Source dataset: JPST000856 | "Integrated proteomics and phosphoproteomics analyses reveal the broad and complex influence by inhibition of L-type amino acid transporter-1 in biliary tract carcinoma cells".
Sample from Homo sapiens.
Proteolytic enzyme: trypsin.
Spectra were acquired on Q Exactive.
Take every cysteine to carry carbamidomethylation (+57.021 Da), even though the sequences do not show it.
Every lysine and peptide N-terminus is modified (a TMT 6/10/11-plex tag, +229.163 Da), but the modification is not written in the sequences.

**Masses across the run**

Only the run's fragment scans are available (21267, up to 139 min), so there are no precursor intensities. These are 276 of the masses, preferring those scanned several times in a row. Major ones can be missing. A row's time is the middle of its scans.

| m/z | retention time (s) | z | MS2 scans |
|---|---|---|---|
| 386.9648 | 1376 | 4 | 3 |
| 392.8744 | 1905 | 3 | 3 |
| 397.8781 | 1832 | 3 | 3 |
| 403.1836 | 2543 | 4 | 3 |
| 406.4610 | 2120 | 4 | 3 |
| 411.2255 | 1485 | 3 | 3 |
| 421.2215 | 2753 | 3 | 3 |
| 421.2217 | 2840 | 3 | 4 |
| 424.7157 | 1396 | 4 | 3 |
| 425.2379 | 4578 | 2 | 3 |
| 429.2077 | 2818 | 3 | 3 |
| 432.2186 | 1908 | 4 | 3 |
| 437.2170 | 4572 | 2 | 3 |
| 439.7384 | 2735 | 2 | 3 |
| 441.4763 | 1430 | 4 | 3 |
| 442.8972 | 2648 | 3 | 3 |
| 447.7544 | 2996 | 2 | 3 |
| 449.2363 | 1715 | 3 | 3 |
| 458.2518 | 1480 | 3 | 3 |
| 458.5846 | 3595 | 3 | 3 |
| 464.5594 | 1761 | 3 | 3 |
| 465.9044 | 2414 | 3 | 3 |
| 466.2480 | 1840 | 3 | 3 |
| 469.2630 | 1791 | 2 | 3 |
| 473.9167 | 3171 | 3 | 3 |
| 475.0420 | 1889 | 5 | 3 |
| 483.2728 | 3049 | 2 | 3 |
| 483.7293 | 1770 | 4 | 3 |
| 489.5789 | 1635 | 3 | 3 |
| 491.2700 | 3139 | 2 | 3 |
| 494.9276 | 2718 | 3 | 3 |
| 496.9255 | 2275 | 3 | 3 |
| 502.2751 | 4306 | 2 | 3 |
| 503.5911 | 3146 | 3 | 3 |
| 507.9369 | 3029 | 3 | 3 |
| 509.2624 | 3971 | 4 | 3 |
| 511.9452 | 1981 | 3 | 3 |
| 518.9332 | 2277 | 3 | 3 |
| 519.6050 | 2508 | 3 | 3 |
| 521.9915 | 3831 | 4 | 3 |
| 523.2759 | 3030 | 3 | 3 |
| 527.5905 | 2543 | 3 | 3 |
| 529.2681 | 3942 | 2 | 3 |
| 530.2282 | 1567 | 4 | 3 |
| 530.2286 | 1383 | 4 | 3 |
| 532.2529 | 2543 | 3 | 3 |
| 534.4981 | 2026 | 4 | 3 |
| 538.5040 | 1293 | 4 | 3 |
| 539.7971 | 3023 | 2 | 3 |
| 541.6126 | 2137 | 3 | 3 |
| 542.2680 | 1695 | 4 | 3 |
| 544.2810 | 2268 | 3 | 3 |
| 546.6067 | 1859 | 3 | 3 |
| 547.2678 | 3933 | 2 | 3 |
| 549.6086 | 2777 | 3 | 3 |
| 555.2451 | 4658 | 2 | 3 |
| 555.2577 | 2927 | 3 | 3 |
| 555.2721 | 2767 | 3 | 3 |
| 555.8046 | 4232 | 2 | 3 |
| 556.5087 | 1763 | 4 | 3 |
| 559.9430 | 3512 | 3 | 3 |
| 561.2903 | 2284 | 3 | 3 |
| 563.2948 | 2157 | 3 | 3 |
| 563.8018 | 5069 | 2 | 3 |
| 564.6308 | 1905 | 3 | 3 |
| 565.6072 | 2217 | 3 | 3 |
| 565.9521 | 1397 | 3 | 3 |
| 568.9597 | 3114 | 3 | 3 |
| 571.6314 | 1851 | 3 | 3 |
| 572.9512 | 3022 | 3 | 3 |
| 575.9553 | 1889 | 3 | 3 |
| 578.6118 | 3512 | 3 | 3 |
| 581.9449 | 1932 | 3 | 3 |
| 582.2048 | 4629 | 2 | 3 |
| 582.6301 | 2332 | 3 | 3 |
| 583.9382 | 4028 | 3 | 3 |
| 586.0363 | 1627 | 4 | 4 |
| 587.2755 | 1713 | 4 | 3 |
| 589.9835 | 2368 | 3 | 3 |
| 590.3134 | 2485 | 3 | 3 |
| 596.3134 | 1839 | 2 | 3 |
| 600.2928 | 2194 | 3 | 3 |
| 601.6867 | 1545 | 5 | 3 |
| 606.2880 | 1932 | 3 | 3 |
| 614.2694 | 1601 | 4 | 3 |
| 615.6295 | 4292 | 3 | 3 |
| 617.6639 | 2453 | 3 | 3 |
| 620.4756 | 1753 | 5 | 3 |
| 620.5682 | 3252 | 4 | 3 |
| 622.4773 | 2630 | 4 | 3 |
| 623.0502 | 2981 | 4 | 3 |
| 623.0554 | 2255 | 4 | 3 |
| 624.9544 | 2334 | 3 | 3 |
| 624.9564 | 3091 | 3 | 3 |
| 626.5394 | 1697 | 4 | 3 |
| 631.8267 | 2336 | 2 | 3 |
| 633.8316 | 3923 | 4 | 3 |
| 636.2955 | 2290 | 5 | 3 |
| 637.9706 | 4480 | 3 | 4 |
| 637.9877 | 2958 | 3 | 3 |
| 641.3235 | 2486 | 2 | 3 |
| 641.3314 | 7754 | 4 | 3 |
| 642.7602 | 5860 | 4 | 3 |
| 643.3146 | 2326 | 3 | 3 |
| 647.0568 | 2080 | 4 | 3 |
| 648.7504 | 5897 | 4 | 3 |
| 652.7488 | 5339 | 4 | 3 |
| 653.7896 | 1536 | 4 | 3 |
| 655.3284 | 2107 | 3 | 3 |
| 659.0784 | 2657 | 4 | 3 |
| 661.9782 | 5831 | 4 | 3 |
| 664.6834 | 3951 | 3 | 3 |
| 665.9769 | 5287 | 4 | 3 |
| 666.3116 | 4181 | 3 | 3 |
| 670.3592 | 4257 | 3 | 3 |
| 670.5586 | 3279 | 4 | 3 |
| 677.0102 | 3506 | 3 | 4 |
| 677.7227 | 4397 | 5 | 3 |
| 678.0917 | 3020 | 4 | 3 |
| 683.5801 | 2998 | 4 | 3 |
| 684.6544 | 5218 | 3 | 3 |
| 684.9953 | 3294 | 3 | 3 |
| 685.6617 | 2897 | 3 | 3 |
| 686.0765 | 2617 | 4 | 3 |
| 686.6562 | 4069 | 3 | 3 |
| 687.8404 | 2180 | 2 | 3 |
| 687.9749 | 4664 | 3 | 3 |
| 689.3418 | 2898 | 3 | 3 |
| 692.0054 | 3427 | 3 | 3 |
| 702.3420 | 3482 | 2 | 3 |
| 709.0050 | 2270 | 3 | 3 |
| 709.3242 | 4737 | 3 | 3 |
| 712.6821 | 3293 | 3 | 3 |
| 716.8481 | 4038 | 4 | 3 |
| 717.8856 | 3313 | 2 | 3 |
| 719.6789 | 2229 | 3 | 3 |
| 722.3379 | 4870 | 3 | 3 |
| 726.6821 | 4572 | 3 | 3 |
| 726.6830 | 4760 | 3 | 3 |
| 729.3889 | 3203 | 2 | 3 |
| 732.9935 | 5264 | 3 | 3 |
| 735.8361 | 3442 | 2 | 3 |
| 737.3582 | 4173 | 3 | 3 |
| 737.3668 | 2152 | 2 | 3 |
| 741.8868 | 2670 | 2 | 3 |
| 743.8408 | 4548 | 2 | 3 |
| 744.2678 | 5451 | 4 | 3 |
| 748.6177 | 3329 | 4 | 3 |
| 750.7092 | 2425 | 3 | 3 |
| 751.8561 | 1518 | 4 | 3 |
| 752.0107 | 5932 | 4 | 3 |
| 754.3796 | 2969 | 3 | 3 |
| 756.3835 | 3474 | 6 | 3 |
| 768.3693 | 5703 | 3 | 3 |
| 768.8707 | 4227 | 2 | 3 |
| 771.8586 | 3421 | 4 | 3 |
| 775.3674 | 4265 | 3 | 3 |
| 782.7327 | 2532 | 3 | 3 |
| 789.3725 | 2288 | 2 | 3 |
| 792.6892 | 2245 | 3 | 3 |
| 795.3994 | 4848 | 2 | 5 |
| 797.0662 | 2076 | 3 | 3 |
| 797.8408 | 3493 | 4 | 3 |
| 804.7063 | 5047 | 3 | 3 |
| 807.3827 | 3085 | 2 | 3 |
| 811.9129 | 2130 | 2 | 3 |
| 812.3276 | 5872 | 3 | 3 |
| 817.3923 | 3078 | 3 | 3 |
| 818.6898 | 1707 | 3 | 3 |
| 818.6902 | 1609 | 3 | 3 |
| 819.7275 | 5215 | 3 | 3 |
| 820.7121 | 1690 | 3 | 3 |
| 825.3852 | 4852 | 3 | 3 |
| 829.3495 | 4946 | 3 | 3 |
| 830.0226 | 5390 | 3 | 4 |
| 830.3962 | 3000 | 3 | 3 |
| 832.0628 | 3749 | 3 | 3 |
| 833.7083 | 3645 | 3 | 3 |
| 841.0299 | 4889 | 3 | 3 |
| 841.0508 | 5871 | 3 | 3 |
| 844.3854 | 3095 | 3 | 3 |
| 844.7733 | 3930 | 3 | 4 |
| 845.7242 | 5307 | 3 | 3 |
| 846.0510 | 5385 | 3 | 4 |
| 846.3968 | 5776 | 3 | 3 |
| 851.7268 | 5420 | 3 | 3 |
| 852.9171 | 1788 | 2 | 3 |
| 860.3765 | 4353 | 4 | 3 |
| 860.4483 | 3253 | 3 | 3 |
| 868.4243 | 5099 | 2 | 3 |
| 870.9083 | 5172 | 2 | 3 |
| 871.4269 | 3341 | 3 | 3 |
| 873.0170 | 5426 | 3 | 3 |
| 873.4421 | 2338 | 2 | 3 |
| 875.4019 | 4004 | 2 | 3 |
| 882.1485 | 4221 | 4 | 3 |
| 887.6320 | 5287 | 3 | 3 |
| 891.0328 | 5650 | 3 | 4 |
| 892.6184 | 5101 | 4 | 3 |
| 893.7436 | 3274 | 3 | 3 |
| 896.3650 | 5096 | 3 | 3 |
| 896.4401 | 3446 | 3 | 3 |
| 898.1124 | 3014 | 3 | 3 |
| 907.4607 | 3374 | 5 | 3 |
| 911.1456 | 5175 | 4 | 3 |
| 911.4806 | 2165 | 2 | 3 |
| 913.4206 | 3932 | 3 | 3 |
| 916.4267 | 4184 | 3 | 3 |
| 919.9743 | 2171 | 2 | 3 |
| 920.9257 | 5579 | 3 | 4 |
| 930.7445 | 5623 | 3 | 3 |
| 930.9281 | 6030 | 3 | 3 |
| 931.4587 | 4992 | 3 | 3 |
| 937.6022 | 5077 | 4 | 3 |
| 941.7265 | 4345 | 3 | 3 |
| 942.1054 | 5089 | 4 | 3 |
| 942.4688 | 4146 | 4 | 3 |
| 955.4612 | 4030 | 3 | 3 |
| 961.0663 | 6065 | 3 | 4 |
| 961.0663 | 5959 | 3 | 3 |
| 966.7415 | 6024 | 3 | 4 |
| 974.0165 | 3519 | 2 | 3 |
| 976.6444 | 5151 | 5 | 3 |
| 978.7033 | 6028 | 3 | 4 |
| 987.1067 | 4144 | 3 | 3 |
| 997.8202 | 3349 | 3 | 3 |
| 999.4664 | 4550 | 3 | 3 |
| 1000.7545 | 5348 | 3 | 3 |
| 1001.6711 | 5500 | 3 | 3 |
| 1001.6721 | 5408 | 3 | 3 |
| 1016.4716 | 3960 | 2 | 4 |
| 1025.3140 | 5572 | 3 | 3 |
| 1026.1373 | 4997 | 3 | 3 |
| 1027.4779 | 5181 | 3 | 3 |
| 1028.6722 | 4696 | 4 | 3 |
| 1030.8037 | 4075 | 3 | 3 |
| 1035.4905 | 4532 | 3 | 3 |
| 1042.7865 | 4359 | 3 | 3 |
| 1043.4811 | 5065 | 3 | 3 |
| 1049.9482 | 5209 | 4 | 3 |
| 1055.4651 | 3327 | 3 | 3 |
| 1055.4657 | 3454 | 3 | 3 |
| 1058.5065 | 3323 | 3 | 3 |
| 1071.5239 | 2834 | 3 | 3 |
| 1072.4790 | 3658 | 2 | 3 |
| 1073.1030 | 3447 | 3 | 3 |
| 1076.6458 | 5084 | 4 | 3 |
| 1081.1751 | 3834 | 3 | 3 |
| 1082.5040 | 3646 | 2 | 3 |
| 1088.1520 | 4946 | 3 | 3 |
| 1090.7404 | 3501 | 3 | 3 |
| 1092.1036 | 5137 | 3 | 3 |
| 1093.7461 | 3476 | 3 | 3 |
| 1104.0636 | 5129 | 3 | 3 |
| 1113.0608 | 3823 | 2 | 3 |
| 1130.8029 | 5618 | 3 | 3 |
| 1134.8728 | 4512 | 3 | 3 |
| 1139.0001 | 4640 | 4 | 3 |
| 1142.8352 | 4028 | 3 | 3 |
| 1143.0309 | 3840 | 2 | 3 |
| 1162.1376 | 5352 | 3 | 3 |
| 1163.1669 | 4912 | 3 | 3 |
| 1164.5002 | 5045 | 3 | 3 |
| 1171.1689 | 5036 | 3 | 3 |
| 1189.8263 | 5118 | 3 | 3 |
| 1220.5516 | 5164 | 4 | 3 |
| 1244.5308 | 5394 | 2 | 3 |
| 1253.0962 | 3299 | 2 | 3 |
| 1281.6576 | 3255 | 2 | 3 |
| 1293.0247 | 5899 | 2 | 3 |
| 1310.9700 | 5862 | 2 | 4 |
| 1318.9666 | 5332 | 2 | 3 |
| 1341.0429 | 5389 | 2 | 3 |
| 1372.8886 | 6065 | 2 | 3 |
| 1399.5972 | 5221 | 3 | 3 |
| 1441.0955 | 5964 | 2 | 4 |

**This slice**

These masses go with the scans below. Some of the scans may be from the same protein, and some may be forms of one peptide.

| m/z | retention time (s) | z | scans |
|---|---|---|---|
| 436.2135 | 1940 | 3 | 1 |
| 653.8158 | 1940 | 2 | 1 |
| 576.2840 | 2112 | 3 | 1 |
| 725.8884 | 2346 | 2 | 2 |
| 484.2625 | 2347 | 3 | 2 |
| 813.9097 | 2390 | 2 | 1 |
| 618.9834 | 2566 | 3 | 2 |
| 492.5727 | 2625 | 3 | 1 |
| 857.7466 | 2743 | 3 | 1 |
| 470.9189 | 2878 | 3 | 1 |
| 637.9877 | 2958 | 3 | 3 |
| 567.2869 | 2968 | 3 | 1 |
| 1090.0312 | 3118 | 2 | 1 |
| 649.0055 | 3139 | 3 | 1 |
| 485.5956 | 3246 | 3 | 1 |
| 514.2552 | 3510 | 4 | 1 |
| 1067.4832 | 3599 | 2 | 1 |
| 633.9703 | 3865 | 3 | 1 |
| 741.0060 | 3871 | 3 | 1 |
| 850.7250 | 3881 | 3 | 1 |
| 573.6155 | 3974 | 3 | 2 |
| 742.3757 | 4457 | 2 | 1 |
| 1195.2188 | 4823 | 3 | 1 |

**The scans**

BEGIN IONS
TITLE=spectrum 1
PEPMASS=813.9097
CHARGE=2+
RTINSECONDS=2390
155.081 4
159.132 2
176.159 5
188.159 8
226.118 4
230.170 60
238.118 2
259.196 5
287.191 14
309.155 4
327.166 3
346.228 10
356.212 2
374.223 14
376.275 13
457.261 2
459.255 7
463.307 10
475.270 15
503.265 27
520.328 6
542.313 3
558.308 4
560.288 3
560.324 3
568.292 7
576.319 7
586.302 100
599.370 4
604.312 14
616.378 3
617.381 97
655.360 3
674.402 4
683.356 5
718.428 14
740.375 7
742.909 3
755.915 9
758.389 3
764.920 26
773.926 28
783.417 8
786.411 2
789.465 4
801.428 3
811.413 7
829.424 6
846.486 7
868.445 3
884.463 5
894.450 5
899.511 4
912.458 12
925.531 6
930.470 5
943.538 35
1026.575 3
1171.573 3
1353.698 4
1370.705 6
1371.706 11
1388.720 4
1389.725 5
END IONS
Matched peaks: 376.28: y1 +K, 463.31: y2 +S, 520.33: y3 +G, 617.38: y4 +P, 718.43: y5 +T, 789.47: y6 +A, 846.49: y7 +G, 943.54: y8 +P, 287.19: b1 +G, 374.22: b2 +S, 503.27: b3 +E, 599.37: y4-H2O, 925.53: y8-H2O, 1026.58: y9-H3PO4, 356.21: b2-H2O, 586.30: b4-H3PO4, 683.36: b5-H3PO4, 740.38: b6-H3PO4, 811.41: b7-H3PO4, 912.46: b8-H3PO4, 259.20: a1, 346.23: a2, 475.27: a3, 764.92: precursor-H3PO4++, 155.08: int(PG), 226.12: int(PGA), 327.17: int(PGAT), 230.17: intact tag
Peptide call: GSET(+79.97)PGATPGSK
Certainty: 0.99

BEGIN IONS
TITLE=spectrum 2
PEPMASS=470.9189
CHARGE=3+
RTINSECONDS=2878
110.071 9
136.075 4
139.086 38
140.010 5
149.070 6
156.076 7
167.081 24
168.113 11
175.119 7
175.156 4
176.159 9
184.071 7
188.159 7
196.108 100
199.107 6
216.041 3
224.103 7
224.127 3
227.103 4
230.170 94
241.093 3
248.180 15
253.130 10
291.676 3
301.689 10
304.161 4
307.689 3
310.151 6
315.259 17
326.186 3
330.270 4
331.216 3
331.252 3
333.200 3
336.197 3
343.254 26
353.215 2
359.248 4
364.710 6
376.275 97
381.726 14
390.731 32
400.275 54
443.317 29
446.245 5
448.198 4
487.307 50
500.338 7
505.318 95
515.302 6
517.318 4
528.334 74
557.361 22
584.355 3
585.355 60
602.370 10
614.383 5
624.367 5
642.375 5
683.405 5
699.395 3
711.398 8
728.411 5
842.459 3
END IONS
Matched peaks: 376.28: y1 +K, 505.32: y2 +E, 602.37: y3 +P, 301.69: y3++, 343.25: b1 +L, 400.28: b2 +G, 528.33: b4 +AG, 585.36: b5 +G, 642.38: b6 +G, 359.25: y1-NH3, 487.31: y2-H2O, 584.36: y3-H2O, 336.20: y4-H3PO4++, 728.41: y5-H3PO4, 364.71: y5-H3PO4++, 842.46: y7-H3PO4, 624.37: b6-H2O, 711.40: b7-H3PO4, 315.26: a1, 443.32: a3, 500.34: a4, 557.36: a5, 614.38: a6, 199.11: int(PE-CO), 227.10: int(PE), 230.17: intact tag
Peptide call: LGAGGGS(+79.97)PEK
Certainty: 0.99

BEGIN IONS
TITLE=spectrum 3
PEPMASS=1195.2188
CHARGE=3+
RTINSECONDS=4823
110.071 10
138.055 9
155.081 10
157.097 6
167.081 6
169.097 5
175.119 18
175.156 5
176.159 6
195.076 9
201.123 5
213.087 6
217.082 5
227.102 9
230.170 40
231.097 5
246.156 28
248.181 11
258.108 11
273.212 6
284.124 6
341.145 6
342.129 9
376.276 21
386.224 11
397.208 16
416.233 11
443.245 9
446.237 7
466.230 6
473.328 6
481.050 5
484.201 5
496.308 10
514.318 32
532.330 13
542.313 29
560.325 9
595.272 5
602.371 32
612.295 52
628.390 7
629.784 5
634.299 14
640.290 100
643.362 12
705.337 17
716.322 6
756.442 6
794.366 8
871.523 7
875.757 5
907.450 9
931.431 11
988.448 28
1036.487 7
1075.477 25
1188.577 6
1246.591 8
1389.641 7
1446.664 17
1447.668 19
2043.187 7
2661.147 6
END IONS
Matched peaks: 175.12: y1 +R, 246.16: y2 +A, 446.24: y4 +AE, 634.30: y6 +GM, 705.34: y7 +A, 931.43: y9 +PE, 988.45: y10 +G, 1075.48: y11 +S, 1188.58: y12 +I, 1389.64: y15 +GSG, 1446.66: y16 +G, 484.20: b2 +SS(+79.97), 640.29: b4 +GV, 794.37: b6 +PG, 907.45: b7 +L, 1036.49: b8 +E, 386.22: b2-H3PO4, 443.25: b3-H3PO4, 542.31: b4-H3PO4, 612.30: a4, 155.08: int(PG), 157.10: int(GV), 201.12: int(IS), 213.09: int(ET-H2O), 217.08: int(ES), 227.10: int(PE), 231.10: int(ET), 258.11: int(QE), 284.12: int(GPE), 397.21: int(PGLE), 230.17: intact tag, 1447.67: y16 isotope
Peptide call: SS(+79.97)GVPGLESEVAGAQETEVGGSGISGPEAGMAEAR picked at isotope +1
Certainty: 0.70
Lower-ranked matches: S(+79.97)SGVPGLESEVAGAQETEVGGSGISGPEAGMAEAR picked at isotope +1 0.25
Too few site-determining ions to place the modification firmly.

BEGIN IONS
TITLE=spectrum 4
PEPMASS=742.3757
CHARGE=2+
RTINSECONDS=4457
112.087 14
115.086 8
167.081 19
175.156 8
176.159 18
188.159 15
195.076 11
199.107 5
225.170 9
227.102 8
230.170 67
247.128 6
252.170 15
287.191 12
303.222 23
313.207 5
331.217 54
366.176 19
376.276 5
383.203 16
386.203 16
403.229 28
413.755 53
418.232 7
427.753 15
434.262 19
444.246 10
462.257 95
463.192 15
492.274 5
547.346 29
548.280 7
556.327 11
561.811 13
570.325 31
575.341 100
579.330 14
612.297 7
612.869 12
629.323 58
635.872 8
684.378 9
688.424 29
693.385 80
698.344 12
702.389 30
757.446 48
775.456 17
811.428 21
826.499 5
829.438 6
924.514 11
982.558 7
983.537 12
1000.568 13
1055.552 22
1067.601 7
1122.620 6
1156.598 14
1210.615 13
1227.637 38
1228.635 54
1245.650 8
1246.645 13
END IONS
Matched peaks: 247.13: y2 +LD, 403.23: y3 +R, 629.32: y5 +PE, 331.22: b1 +T, 462.26: b2 +M, 575.34: b3 +I, 688.42: b4 +I, 386.20: y3-NH3, 612.30: y5-NH3, 698.34: y6-H3PO4, 811.43: y7-H3PO4, 924.51: y8-H3PO4, 1055.55: y9-H3PO4, 444.25: b2-H2O, 757.45: b5-H3PO4, 983.54: b7-H3PO4, 570.33: b8-H3PO4++, 303.22: a1, 434.26: a2, 547.35: a3, 693.39: precursor-H3PO4++, 199.11: int(PE-CO), 227.10: int(PE), 383.20: int(PER), 112.09: immonium R-NH3, 230.17: intact tag
Peptide call: TMIIS(+79.97)PERLD
Certainty: 0.99

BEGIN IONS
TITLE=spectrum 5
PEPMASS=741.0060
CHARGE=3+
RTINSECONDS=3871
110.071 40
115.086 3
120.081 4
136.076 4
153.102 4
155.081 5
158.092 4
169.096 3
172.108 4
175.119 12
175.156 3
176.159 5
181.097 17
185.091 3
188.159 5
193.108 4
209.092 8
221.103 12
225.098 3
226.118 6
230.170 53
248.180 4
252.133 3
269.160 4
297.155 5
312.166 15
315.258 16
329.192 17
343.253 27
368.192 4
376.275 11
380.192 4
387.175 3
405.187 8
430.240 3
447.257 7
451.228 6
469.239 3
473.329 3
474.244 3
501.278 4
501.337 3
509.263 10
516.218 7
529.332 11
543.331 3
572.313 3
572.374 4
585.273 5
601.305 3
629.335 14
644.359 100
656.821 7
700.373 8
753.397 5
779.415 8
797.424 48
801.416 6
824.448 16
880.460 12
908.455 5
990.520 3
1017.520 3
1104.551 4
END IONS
Matched peaks: 175.12: y1 +R, 329.19: y3 +PG, 430.24: y4 +T, 501.28: y5 +A, 572.31: y6 +A, 629.34: y7 +G, 700.37: y8 +A, 797.42: y9 +P, 343.25: b1 +I, 529.33: b2 +W, 644.36: b3 +D, 158.09: y1-NH3, 312.17: y3-NH3, 779.42: y9-H2O, 880.46: y10-H3PO4, 1017.52: y11-H3PO4, 509.26: y11-H3PO4++, 1104.55: y12-H3PO4, 601.31: y13-H3PO4++, 824.45: b5-H3PO4, 315.26: a1, 501.34: a2, 155.08: int(PG), 169.10: int(PA), 185.09: int(PS), 225.10: int(SH), 226.12: int(PAG), 297.16: int(PAGA), 368.19: int(PAGAA), 469.24: int(PAGAAT), 110.07: immonium H, 230.17: intact tag
Peptide call: IWDPT(+79.97)PSHT(+79.97)PAGAATPGR
Certainty: 0.99

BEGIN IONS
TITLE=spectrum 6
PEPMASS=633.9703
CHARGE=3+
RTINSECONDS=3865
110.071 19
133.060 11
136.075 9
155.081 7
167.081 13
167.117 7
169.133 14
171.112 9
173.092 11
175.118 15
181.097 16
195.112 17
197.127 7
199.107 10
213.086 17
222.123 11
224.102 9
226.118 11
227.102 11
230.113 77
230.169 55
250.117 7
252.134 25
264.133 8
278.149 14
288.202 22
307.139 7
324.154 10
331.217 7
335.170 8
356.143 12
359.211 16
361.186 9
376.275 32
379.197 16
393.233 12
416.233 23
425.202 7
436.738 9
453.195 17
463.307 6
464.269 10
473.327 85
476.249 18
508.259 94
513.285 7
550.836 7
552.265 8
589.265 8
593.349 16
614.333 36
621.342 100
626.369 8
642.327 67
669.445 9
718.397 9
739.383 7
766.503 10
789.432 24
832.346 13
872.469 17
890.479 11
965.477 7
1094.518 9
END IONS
Matched peaks: 133.06: y1 +N, 230.11: y2 +P, 393.23: b1 +Y, 508.26: b2 +D, 621.34: b3 +I, 718.40: b4 +P, 789.43: b5 +A, 890.48: b6 +T, 213.09: y2-NH3, 872.47: b6-H2O, 593.35: a3, 136.08: immonium Y, 230.17: intact tag
Peptide call: YDIPATAATATS(+79.97)PTPN
Certainty: 0.55
Lower-ranked matches: YDIPATAATATSPT(+79.97)PN 0.30; YDIPATAATAT(+79.97)SPTPN 0.05
Too few site-determining ions to place the modification firmly.

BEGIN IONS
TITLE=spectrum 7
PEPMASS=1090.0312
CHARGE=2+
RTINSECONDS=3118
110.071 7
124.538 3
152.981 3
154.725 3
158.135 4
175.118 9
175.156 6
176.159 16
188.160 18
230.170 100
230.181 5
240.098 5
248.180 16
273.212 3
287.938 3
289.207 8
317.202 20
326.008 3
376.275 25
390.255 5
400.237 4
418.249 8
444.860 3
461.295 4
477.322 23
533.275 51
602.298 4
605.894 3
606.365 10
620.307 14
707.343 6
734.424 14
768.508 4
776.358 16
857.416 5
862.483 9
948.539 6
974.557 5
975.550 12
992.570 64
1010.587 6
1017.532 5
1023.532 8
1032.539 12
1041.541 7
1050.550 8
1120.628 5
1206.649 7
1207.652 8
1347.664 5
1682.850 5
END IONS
Matched peaks: 376.28: y1 +K, 477.32: y2 +T, 606.37: y3 +E, 734.42: y4 +Q, 862.48: y5 +Q, 1206.65: y9, 317.20: b1 +S, 418.25: b2 +T, 533.28: b3 +D, 620.31: b4 +S, 707.34: b5 +S, 400.24: b2-H2O, 602.30: b4-H2O, 776.36: b6-H3PO4, 1347.66: b12-H3PO4, 289.21: a1, 390.26: a2, 230.17: intact tag, 1207.65: y9 isotope
Peptide call: STDSSS(+79.97)VSGSLQQETK
Certainty: 0.90
Lower-ranked matches: STDSS(+79.97)SVSGSLQQETK 0.05
Too few site-determining ions to place the modification firmly.

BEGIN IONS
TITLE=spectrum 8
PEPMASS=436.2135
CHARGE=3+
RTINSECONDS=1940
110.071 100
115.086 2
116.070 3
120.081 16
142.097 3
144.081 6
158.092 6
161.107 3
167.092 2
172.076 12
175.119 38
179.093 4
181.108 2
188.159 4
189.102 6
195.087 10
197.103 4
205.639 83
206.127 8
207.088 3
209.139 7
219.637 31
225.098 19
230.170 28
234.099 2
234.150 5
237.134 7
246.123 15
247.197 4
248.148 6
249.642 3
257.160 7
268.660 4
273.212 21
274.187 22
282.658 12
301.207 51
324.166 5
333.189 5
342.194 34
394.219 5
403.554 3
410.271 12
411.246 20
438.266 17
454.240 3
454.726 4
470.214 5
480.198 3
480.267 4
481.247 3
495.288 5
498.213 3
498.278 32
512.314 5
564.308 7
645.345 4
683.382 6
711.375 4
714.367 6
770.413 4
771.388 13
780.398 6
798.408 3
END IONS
Matched peaks: 175.12: y1 +R, 274.19: y2 +V, 411.25: y3 +H, 206.13: y3++, 498.28: y4 +S, 249.64: y4++, 645.35: y5 +F, 301.21: b1 +A, 438.27: b2 +H, 219.64: b2++, 495.29: b3 +G, 248.15: b3++, 158.09: y1-NH3, 257.16: y2-NH3, 394.22: y3-NH3, 480.27: y4-H2O, 481.25: y4-NH3, 714.37: y6-H3PO4, 771.39: y7-H3PO4, 454.73: y8-H3PO4++, 564.31: b4-H3PO4, 282.66: b4-H3PO4++, 711.38: b5-H3PO4, 798.41: b6-H3PO4, 273.21: a1, 410.27: a2, 403.55: precursor-H3PO4+++, 167.09: int(HG-CO), 195.09: int(HG), 197.10: int(SH-CO), 207.09: int(SH-H2O), 209.14: int(HV-CO), 225.10: int(SH), 237.13: int(HV), 324.17: int(SHV), 110.07: immonium H, 120.08: immonium F, 230.17: intact tag
Peptide call: AHGS(+79.97)FSHVR
Certainty: 0.99

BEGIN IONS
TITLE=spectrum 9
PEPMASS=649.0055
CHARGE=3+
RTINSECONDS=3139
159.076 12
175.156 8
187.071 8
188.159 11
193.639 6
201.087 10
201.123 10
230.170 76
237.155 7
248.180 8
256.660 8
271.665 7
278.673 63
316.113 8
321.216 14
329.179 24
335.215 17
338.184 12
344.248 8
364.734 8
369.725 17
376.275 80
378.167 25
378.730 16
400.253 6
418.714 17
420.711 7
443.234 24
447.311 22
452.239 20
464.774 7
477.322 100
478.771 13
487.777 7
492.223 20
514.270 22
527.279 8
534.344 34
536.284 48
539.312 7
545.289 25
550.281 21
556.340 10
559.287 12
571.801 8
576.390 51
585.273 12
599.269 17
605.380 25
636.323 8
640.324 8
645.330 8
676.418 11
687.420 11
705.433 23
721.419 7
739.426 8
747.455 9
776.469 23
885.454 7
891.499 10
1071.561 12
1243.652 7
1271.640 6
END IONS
Matched peaks: 376.28: y1 +K, 477.32: y2 +T, 576.39: y3 +V, 705.43: y4 +E, 776.47: y5 +A, 891.50: y6 +D, 193.64: b1++ +R, 585.27: b8++, 687.42: y4-H2O, 556.34: b3-H3PO4, 278.67: b3-H3PO4++, 335.22: b4-H3PO4++, 378.73: b5-H3PO4++, 418.71: b5-H2O++, 478.77: b7-H3PO4++, 1071.56: b8-H3PO4, 536.28: b8-H3PO4++, 571.80: b9-H3PO4++, 1271.64: b10-H3PO4, 636.32: b10-H3PO4++, 159.08: int(SA), 187.07: int(DA), 201.09: int(AE), 201.12: int(LS), 316.11: int(AED), 230.17: intact tag
Peptide call: RTS(+79.97)LSAEDAEVTK
Certainty: 0.85
Lower-ranked matches: RT(+79.97)SLSAEDAEVTK 0.15
Too few site-determining ions to place the modification firmly.

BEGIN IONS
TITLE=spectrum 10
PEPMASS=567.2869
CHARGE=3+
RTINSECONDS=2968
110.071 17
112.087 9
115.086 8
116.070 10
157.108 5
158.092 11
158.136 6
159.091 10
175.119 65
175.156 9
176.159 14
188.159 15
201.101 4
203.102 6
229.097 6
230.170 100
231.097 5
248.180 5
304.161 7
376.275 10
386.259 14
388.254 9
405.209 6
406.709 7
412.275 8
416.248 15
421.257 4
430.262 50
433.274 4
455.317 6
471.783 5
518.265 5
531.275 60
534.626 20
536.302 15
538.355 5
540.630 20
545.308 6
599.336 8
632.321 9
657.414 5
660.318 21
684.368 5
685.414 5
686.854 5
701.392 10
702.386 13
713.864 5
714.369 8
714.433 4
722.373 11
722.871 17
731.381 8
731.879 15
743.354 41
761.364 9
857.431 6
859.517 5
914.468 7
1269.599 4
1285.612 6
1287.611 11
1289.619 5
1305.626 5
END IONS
Matched peaks: 175.12: y1 +R, 304.16: y2 +E, 405.21: y3 +T, 859.52: y5 +PK, 430.26: y5++, 416.25: b1 +W, 531.28: b2 +D, 660.32: b3 +E, 157.11: y1-H2O, 158.09: y1-NH3, 421.26: y5-H2O++, 471.78: y6-H3PO4++, 536.30: y7-H3PO4++, 743.35: b4-H3PO4, 599.34: b6-H3PO4++, 388.25: a1, 632.32: a3, 534.63: precursor-H3PO4+++, 203.10: int(TE-CO), 231.10: int(TE), 455.32: int(PK), 112.09: immonium R-NH3, 159.09: immonium W, 230.17: intact tag
Peptide call: WDET(+79.97)PKTER
Certainty: 0.99

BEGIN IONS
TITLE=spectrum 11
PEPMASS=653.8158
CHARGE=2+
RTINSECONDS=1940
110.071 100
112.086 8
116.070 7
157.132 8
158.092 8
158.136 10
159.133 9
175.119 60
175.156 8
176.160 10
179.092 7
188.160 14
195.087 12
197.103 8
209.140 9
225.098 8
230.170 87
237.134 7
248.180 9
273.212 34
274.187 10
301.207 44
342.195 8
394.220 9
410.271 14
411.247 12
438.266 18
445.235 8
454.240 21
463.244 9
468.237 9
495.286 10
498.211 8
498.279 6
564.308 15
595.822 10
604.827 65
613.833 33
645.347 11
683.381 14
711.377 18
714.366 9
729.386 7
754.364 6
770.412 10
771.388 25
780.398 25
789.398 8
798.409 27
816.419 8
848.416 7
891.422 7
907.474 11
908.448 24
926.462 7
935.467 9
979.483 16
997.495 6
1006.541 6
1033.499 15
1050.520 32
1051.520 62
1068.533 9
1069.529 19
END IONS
Same neutral mass as scan 8, at another charge and at about the same time. The peaks in common include that scan's b1, b2, b3, y1, y2, y3, y4 and y5.
Matched peaks: 175.12: y1 +R, 274.19: y2 +V, 411.25: y3 +H, 498.28: y4 +S, 645.35: y5 +F, 301.21: b1 +A, 438.27: b2 +H, 495.29: b3 +G, 158.09: y1-NH3, 394.22: y3-NH3, 714.37: y6-H3PO4, 771.39: y7-H3PO4, 908.45: y8-H3PO4, 564.31: b4-H3PO4, 711.38: b5-H3PO4, 798.41: b6-H3PO4, 935.47: b7-H3PO4, 468.24: b7-H3PO4++, 273.21: a1, 410.27: a2, 604.83: precursor-H3PO4++, 195.09: int(HG), 197.10: int(SH-CO), 209.14: int(HV-CO), 225.10: int(SH), 237.13: int(HV), 110.07: immonium H, 112.09: immonium R-NH3, 230.17: intact tag
Peptide call: AHGS(+79.97)FSHVR
Certainty: 0.95

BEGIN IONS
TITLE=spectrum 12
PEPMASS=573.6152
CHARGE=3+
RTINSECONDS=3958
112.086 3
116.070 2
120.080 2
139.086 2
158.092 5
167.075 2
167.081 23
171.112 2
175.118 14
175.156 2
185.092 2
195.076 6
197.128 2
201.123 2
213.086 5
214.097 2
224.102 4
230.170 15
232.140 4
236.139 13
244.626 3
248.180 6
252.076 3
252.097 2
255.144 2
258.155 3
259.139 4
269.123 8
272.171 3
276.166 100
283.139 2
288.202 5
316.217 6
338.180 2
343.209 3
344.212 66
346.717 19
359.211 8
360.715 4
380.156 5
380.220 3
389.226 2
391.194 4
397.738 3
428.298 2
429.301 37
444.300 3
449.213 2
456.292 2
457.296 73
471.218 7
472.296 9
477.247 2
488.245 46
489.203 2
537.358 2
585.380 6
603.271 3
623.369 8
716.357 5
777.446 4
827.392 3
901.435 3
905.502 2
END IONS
Matched peaks: 175.12: y1 +R, 276.17: y2 +T, 391.19: y3 +D, 488.25: y4 +P, 244.63: y4++, 603.27: y5 +D, 716.36: y6 +L, 901.44: y8 +GQ, 344.21: b1 +N, 457.30: b2 +I, 158.09: y1-NH3, 258.16: y2-H2O, 259.14: y2-NH3, 471.22: y4-NH3, 827.39: y7-NH3, 623.37: b4-H3PO4, 777.45: b6-H3PO4, 905.50: b7-H3PO4, 316.22: a1, 429.30: a2, 185.09: int(DP-CO), 213.09: int(DP), 283.14: int(PGQ), 112.09: immonium R-NH3, 230.17: intact tag
Peptide call: NIPS(+79.97)PGQLDPDTR
Certainty: 0.99

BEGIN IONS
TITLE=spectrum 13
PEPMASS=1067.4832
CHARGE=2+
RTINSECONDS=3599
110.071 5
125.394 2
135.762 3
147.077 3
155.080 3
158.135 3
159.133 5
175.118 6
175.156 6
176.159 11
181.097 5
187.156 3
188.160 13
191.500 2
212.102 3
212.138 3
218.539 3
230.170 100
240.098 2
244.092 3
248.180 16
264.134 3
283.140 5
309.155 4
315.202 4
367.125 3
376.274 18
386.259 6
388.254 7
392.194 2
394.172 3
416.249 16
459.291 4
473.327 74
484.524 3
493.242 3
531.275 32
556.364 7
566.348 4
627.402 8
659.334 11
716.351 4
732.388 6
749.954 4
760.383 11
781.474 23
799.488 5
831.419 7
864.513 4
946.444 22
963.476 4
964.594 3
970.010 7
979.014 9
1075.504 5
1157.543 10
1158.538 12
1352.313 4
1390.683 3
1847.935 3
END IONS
Matched peaks: 376.27: y1 +K, 473.33: y2 +P, 416.25: b1 +W, 531.28: b2 +D, 659.33: b3 +Q, 760.38: b4 +T, 831.42: b5 +A, 946.44: b6 +D, 556.36: y3-H3PO4, 627.40: y4-H3PO4, 781.47: y6-H3PO4, 1157.54: b8-H3PO4, 388.25: a1, 732.39: a4, 155.08: int(PG), 244.09: int(DQ), 230.17: intact tag, 1158.54: b8-H3PO4 isotope
Peptide call: WDQTADQT(+79.97)PGAT(+79.97)PK
Certainty: 0.99

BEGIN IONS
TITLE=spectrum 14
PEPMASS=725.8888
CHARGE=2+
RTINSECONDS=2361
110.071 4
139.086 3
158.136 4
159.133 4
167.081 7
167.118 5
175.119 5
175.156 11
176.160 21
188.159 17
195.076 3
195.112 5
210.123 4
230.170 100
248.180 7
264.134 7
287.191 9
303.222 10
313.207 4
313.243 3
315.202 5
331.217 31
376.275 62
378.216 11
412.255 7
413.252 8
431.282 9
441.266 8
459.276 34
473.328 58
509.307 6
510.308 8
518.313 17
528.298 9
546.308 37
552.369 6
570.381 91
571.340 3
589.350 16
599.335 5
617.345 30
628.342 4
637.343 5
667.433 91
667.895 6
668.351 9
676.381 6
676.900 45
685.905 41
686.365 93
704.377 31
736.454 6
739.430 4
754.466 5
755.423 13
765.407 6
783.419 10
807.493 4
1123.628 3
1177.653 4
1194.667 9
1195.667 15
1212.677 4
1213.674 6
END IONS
Matched peaks: 376.28: y1 +K, 473.33: y2 +P, 570.38: y3 +P, 667.43: y4 +P, 331.22: b1 +T, 459.28: b2 +Q, 546.31: b3 +S, 617.35: b4 +A, 552.37: y3-H2O, 736.45: y5-H3PO4, 807.49: y6-H3PO4, 441.27: b2-H2O, 528.30: b3-H2O, 599.34: b4-H2O, 686.37: b5-H3PO4, 783.42: b6-H3PO4, 303.22: a1, 431.28: a2, 518.31: a3, 589.35: a4, 676.90: precursor-H3PO4++, 167.12: int(PP-CO), 195.11: int(PP), 230.17: intact tag
Peptide call: TQSAS(+79.97)PPPK
Certainty: 0.99

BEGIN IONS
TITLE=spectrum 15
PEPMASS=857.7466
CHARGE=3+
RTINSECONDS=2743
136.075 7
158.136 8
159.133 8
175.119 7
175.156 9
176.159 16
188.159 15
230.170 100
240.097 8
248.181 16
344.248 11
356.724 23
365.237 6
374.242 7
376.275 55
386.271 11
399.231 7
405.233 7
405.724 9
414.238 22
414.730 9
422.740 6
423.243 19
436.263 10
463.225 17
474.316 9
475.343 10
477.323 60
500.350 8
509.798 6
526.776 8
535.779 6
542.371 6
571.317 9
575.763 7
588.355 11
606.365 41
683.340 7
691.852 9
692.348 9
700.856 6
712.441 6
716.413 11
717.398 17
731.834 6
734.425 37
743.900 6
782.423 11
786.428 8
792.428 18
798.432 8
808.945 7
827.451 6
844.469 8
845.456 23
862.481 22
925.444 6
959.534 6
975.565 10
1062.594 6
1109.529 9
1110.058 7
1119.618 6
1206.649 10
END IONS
Matched peaks: 376.28: y1 +K, 477.32: y2 +T, 606.37: y3 +E, 734.43: y4 +Q, 862.48: y5 +Q, 975.57: y6 +L, 1062.59: y7 +S, 1119.62: y8 +G, 1206.65: y9 +S, 386.27: b1 +R, 542.37: b2 +R, 925.44: b5 +ST(+79.97)D, 463.23: b5++, 588.36: y3-H2O, 716.41: y4-H2O, 717.40: y4-NH3, 844.47: y5-H2O, 845.46: y5-NH3, 422.74: y5-H2O++, 712.44: b4-H3PO4, 356.72: b4-H3PO4++, 414.24: b5-H3PO4++, 230.17: intact tag
Peptide call: RRST(+79.97)DSS(+79.97)SVSGSLQQETK
Certainty: 0.20
Lower-ranked matches: RRS(+79.97)TDSS(+79.97)SVSGSLQQETK 0.20; RRST(+79.97)DS(+79.97)SSVSGSLQQETK 0.15; RRST(+79.97)DSSS(+79.97)VSGSLQQETK 0.15
Too few site-determining ions to place the modification firmly.

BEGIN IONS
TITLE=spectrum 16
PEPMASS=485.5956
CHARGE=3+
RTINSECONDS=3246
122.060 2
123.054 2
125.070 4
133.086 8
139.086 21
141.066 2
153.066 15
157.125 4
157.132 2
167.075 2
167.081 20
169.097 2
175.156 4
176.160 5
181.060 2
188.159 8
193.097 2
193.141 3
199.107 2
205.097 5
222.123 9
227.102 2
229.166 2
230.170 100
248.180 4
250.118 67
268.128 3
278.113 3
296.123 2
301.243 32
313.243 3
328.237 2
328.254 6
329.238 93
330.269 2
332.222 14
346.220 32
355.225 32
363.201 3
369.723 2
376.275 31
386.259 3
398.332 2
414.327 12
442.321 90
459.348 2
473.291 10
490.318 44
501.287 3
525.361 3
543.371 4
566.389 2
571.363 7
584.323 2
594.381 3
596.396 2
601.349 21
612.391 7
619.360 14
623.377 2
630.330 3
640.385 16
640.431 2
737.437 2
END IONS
Matched peaks: 376.28: y1 +K, 490.32: y2 +N, 619.36: y3 +E, 329.24: b1 +V, 442.32: b2 +L, 571.36: b3 +E, 473.29: y2-NH3, 601.35: y3-H2O, 640.39: b4-H3PO4, 737.44: b5-H3PO4, 301.24: a1, 414.33: a2, 543.37: a3, 199.11: int(PE-CO), 227.10: int(PE), 230.17: intact tag
Peptide call: VLES(+79.97)PENK picked at isotope +1
Certainty: 0.99

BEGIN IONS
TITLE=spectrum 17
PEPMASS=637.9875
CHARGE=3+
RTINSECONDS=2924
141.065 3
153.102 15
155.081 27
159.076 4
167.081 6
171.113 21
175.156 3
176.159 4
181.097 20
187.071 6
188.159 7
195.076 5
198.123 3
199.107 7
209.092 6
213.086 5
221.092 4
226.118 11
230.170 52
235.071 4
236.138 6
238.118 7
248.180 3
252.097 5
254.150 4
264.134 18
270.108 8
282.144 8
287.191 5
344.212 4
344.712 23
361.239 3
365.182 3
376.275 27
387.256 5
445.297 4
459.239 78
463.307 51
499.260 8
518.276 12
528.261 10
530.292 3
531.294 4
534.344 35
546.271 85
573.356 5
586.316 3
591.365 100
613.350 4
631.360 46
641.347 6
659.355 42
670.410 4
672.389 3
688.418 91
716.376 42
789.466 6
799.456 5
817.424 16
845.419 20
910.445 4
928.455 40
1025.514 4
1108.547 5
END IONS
Matched peaks: 376.28: y1 +K, 463.31: y2 +S, 534.34: y3 +A, 591.37: y4 +G, 688.42: y5 +P, 344.71: y5++, 789.47: y6 +T, 287.19: b1 +G, 344.21: b2 +G, 459.24: b3 +D, 546.27: b4 +S, 659.36: b5 +I, 716.38: b6 +G, 845.42: b7 +E, 445.30: y2-H2O, 573.36: y4-H2O, 670.41: y5-H2O, 528.26: b4-H2O, 641.35: b5-H2O, 928.46: b8-H3PO4, 1025.51: b9-H3PO4, 518.28: a4, 631.36: a5, 817.42: a7, 141.07: int(AS-H2O), 155.08: int(PG), 159.08: int(AS), 171.11: int(IG), 181.10: int(PT-H2O), 187.07: int(GE), 199.11: int(PT), 226.12: int(PGA), 230.17: intact tag
Peptide call: GGDSIGET(+79.97)PTPGASK
Certainty: 0.98

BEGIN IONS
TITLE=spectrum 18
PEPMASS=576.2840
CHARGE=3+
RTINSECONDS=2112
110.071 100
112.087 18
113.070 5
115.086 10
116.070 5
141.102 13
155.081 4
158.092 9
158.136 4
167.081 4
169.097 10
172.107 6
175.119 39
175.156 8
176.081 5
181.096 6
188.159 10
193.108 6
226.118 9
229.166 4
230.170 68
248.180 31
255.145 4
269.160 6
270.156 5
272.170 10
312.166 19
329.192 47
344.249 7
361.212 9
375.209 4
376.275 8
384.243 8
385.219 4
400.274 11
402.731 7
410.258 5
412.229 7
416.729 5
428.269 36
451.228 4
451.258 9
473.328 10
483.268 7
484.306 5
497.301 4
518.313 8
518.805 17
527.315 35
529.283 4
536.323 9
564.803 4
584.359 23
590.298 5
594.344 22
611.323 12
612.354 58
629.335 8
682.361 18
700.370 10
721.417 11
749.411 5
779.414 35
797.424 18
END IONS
Compared with scan 5, the neutral mass is about 494.17 Da lighter. Shared peaks include that scan's y1, y3, y7, y8 and y9.
Matched peaks: 175.12: y1 +R, 329.19: y3 +PG, 629.34: y7, 700.37: y8 +A, 797.42: y9 +P, 428.27: b2 +PT, 612.35: b4 +PS, 749.41: b5 +H, 375.21: b5++, 158.09: y1-NH3, 312.17: y3-NH3, 412.23: y4-H2O, 483.27: y5-H2O, 611.32: y7-H2O, 682.36: y8-H2O, 779.41: y9-H2O, 410.26: b2-H2O, 594.34: b4-H2O, 416.73: b6-H3PO4++, 529.28: b9-H3PO4++, 564.80: b10-H3PO4++, 400.27: a2, 584.36: a4, 721.42: a5, 141.10: int(PA-CO), 155.08: int(PG), 169.10: int(PA), 226.12: int(PAG), 110.07: immonium H, 112.09: immonium R-NH3, 230.17: intact tag
Peptide call: PTPSHT(+79.97)PAGAATPGR
Certainty: 0.99

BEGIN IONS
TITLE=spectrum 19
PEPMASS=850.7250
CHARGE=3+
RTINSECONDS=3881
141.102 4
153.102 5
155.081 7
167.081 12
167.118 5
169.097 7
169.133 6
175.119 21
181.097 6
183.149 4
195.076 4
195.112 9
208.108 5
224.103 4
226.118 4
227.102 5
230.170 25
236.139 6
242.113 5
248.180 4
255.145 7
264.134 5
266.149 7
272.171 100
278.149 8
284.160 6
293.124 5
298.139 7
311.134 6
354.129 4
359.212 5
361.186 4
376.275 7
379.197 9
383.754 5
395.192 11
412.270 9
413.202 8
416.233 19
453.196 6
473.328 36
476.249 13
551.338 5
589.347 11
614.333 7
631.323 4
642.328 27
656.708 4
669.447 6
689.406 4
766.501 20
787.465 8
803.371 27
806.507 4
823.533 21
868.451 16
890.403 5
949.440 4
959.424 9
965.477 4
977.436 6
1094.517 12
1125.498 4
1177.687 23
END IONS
Matched peaks: 175.12: y1 +R, 272.17: y2 +P, 868.45: y8, 416.23: b2 +AD, 631.32: b5 +GGT, 803.37: b7 +GD, 890.40: b8 +S, 977.44: b9 +S, 255.15: y2-NH3, 959.42: b9-H2O, 949.44: a9, 224.10: int(PGS-H2O), 242.11: int(PGS), 413.20: int(PLSD), 230.17: intact tag
Peptide call: ADGGTGDSSPS(+79.97)PGSSLPSPLSDPR
Certainty: 0.30
Lower-ranked matches: ADGGTGDSSPSPGSS(+79.97)LPSPLSDPR 0.30; ADGGTGDSSPSPGS(+79.97)SLPSPLSDPR 0.25
Too few site-determining ions to place the modification firmly.

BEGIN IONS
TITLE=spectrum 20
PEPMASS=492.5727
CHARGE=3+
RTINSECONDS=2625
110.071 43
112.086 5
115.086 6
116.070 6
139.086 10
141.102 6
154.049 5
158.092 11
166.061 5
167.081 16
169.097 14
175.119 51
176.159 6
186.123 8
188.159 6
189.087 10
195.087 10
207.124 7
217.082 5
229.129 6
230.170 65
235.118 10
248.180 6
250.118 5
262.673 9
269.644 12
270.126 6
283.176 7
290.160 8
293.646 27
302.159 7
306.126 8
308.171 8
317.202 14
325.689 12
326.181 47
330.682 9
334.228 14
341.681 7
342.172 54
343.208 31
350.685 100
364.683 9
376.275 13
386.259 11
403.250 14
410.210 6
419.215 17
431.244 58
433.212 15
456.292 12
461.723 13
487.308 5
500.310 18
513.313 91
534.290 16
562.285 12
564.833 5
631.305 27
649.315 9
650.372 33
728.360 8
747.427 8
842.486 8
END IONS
Matched peaks: 175.12: y1 +R, 343.21: y3 +PA, 456.29: y4 +L, 513.31: y5 +G, 650.37: y6 +H, 325.69: y6++, 747.43: y7 +P, 317.20: b1 +S, 431.24: b2 +N, 562.29: b3 +M, 158.09: y1-NH3, 229.13: y2-NH3, 326.18: y3-NH3, 631.31: b4-H3PO4, 728.36: b5-H3PO4, 433.21: b6-H3PO4++, 461.72: b7-H3PO4++, 403.25: a2, 534.29: a3, 141.10: int(PA-CO), 169.10: int(PA), 195.09: int(HG), 207.12: int(PH-CO), 235.12: int(PH), 308.17: int(HGL), 110.07: immonium H, 112.09: immonium R-NH3, 230.17: intact tag
Peptide call: SNMS(+79.97)PHGLPAR
Certainty: 0.99

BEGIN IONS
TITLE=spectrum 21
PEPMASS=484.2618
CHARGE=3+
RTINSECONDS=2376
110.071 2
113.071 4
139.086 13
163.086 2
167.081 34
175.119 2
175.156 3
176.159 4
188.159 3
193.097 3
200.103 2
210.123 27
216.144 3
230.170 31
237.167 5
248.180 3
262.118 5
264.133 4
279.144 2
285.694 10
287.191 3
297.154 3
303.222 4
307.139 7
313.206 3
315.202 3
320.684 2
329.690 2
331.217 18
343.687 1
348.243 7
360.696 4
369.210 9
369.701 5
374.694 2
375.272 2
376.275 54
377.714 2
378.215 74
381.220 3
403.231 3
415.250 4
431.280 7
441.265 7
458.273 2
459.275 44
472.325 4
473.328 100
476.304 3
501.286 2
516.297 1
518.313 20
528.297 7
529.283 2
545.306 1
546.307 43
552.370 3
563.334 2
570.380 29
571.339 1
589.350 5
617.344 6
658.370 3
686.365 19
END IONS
The same neutral mass as scan 14, in a different charge state and at about the same time. Shared peaks include scan 14's b1, b2, b3, b4, y1, y2 and y3.
Matched peaks: 376.28: y1 +K, 473.33: y2 +P, 237.17: y2++, 570.38: y3 +P, 285.69: y3++, 331.22: b1 +T, 459.28: b2 +Q, 546.31: b3 +S, 617.34: b4 +A, 552.37: y3-H2O, 441.27: b2-H2O, 528.30: b3-H2O, 529.28: b3-NH3, 686.37: b5-H3PO4, 303.22: a1, 431.28: a2, 518.31: a3, 589.35: a4, 230.17: intact tag
Peptide call: TQSAS(+79.97)PPPK
Certainty: 0.99

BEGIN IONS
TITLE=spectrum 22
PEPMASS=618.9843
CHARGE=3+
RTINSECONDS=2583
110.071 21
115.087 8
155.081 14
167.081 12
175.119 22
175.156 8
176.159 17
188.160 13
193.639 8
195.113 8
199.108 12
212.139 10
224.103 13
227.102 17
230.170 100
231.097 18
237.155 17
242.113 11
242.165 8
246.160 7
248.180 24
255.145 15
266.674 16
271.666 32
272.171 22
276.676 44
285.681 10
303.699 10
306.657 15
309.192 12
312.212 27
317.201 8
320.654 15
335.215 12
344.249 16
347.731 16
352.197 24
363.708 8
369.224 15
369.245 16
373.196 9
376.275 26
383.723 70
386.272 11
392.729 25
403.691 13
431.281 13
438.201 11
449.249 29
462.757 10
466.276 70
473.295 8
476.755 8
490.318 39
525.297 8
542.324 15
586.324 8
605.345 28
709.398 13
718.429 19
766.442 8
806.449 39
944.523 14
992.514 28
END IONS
Matched peaks: 175.12: y1 +R, 272.17: y2 +P, 369.22: y3 +P, 466.28: y4 +P, 709.40: y7 +GSV, 806.45: y8 +P, 992.51: y10 +GE, 386.27: b1 +R, 193.64: b1++, 242.17: b2++ +P, 255.15: y2-NH3, 352.20: y3-NH3, 449.25: y4-NH3, 276.68: b3-H3PO4++, 586.32: precursor-H3PO4+++, 224.10: int(PGS-H2O), 242.11: int(PGS), 230.17: intact tag
Peptide call: RPS(+79.97)VNGEPGSVPPPR
Certainty: 0.99

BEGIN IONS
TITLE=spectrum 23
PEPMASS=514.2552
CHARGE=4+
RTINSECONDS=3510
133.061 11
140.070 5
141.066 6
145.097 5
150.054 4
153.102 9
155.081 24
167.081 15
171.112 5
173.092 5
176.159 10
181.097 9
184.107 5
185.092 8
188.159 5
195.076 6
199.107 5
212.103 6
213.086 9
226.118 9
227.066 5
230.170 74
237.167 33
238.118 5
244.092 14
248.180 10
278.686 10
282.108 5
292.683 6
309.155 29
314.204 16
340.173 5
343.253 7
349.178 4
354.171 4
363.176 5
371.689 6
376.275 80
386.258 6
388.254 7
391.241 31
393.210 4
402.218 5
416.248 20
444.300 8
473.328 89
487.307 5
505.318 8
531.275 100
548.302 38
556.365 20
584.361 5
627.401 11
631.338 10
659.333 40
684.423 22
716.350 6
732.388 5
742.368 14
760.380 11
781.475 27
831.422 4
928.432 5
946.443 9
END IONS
Against scan 13, the neutral mass is about 79.96 Da lighter. Recurring here: scan 13's b1, b2, b3, b4, b5, b6, y1 and y2.
Matched peaks: 376.28: y1 +K, 473.33: y2 +P, 237.17: y2++, 416.25: b1 +W, 531.28: b2 +D, 659.33: b3 +Q, 760.38: b4 +T, 831.42: b5 +A, 946.44: b6 +D, 556.37: y3-H3PO4, 278.69: y3-H3PO4++, 627.40: y4-H3PO4, 314.20: y4-H3PO4++, 684.42: y5-H3PO4, 781.48: y6-H3PO4, 391.24: y6-H3PO4++, 742.37: b4-H2O, 928.43: b6-H2O, 388.25: a1, 631.34: a3, 732.39: a4, 145.10: int(TA-CO), 155.08: int(PG), 171.11: int(TP-CO), 173.09: int(TA), 181.10: int(TP-H2O), 199.11: int(TP), 226.12: int(PGA), 244.09: int(DQ), 230.17: intact tag
Peptide call: WDQTADQTPGAT(+79.97)PK
Certainty: 0.99

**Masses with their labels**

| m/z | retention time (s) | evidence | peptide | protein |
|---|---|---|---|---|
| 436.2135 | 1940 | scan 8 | AHGS(+79.97)FSHVR | EHBP1L1 |
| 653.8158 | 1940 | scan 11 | AHGS(+79.97)FSHVR | EHBP1L1 |
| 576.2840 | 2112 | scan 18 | PTPSHT(+79.97)PAGAATPGR | SF3B1 |
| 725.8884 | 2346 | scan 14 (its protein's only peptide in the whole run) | TQSAS(+79.97)PPPK | L1RE1 (rests on one peptide) |
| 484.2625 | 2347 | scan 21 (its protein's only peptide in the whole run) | TQSAS(+79.97)PPPK | L1RE1 (rests on one peptide) |
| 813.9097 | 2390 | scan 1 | GSET(+79.97)PGATPGSK | SF3B1 |
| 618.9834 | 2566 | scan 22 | RPS(+79.97)VNGEPGSVPPPR | EHBP1L1 |
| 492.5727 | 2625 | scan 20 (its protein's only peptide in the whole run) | SNMS(+79.97)PHGLPAR | MTA1 (rests on one peptide) |
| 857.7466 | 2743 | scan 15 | RRST(+79.97)DSS(+79.97)SVSGSLQQETK (only a guess) | CAAP1, if the peptide is right |
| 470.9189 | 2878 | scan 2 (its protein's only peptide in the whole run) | LGAGGGS(+79.97)PEK | STUB1 (rests on one peptide) |
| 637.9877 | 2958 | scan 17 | GGDSIGET(+79.97)PTPGASK | SF3B1 |
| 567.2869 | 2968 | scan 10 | WDET(+79.97)PKTER | SF3B1 |
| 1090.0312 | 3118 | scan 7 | STDSSS(+79.97)VSGSLQQETK (site uncertain) | CAAP1 |
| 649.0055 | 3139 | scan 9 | RTS(+79.97)LSAEDAEVTK (site uncertain) | CHD7 |
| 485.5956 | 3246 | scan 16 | VLES(+79.97)PENK picked at isotope +1 | EHBP1L1 |
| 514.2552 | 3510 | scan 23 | WDQTADQTPGAT(+79.97)PK | SF3B1 |
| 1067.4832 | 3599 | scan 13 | WDQTADQT(+79.97)PGAT(+79.97)PK | SF3B1 |
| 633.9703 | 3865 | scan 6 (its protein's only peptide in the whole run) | YDIPATAATATS(+79.97)PTPN (site uncertain) | HCFC1 (rests on one peptide) |
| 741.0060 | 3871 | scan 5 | IWDPT(+79.97)PSHT(+79.97)PAGAATPGR | SF3B1 |
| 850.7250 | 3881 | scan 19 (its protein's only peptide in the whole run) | ADGGTGDSSPS(+79.97)PGSSLPSPLSDPR (site uncertain) | BICD2 (rests on one peptide) |
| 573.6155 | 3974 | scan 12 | NIPS(+79.97)PGQLDPDTR | CHD7 |
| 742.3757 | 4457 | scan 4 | TMIIS(+79.97)PERLD | SF3B1 |
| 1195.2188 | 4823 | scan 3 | SS(+79.97)GVPGLESEVAGAQETEVGGSGISGPEAGMAEAR picked at isotope +1 (site uncertain) | EHBP1L1 |

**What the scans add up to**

- Scans 1, 4, 5, 10, 13, 17, 18 and 23: 7 peptides of Splicing factor 3B subunit 1 (SF3B1, O75533). These scans cover residues 125-134, 200-213, 241-270, 293-301 and 319-333 of its 1304 residues.
- Scans 3, 8, 11, 16 and 22: 4 peptides of EH domain-binding protein 1-like protein 1 (EHBP1L1, Q8N3D4). These scans cover residues 828-862, 961-968 and 1255-1278 of its 1523 residues.
- Scans 9 and 12: 2 peptides of Chromodomain-helicase-DNA-binding protein 7 (CHD7, Q9P2D1). These scans cover residues 2531-2543 and 2556-2568 of its 2997 residues.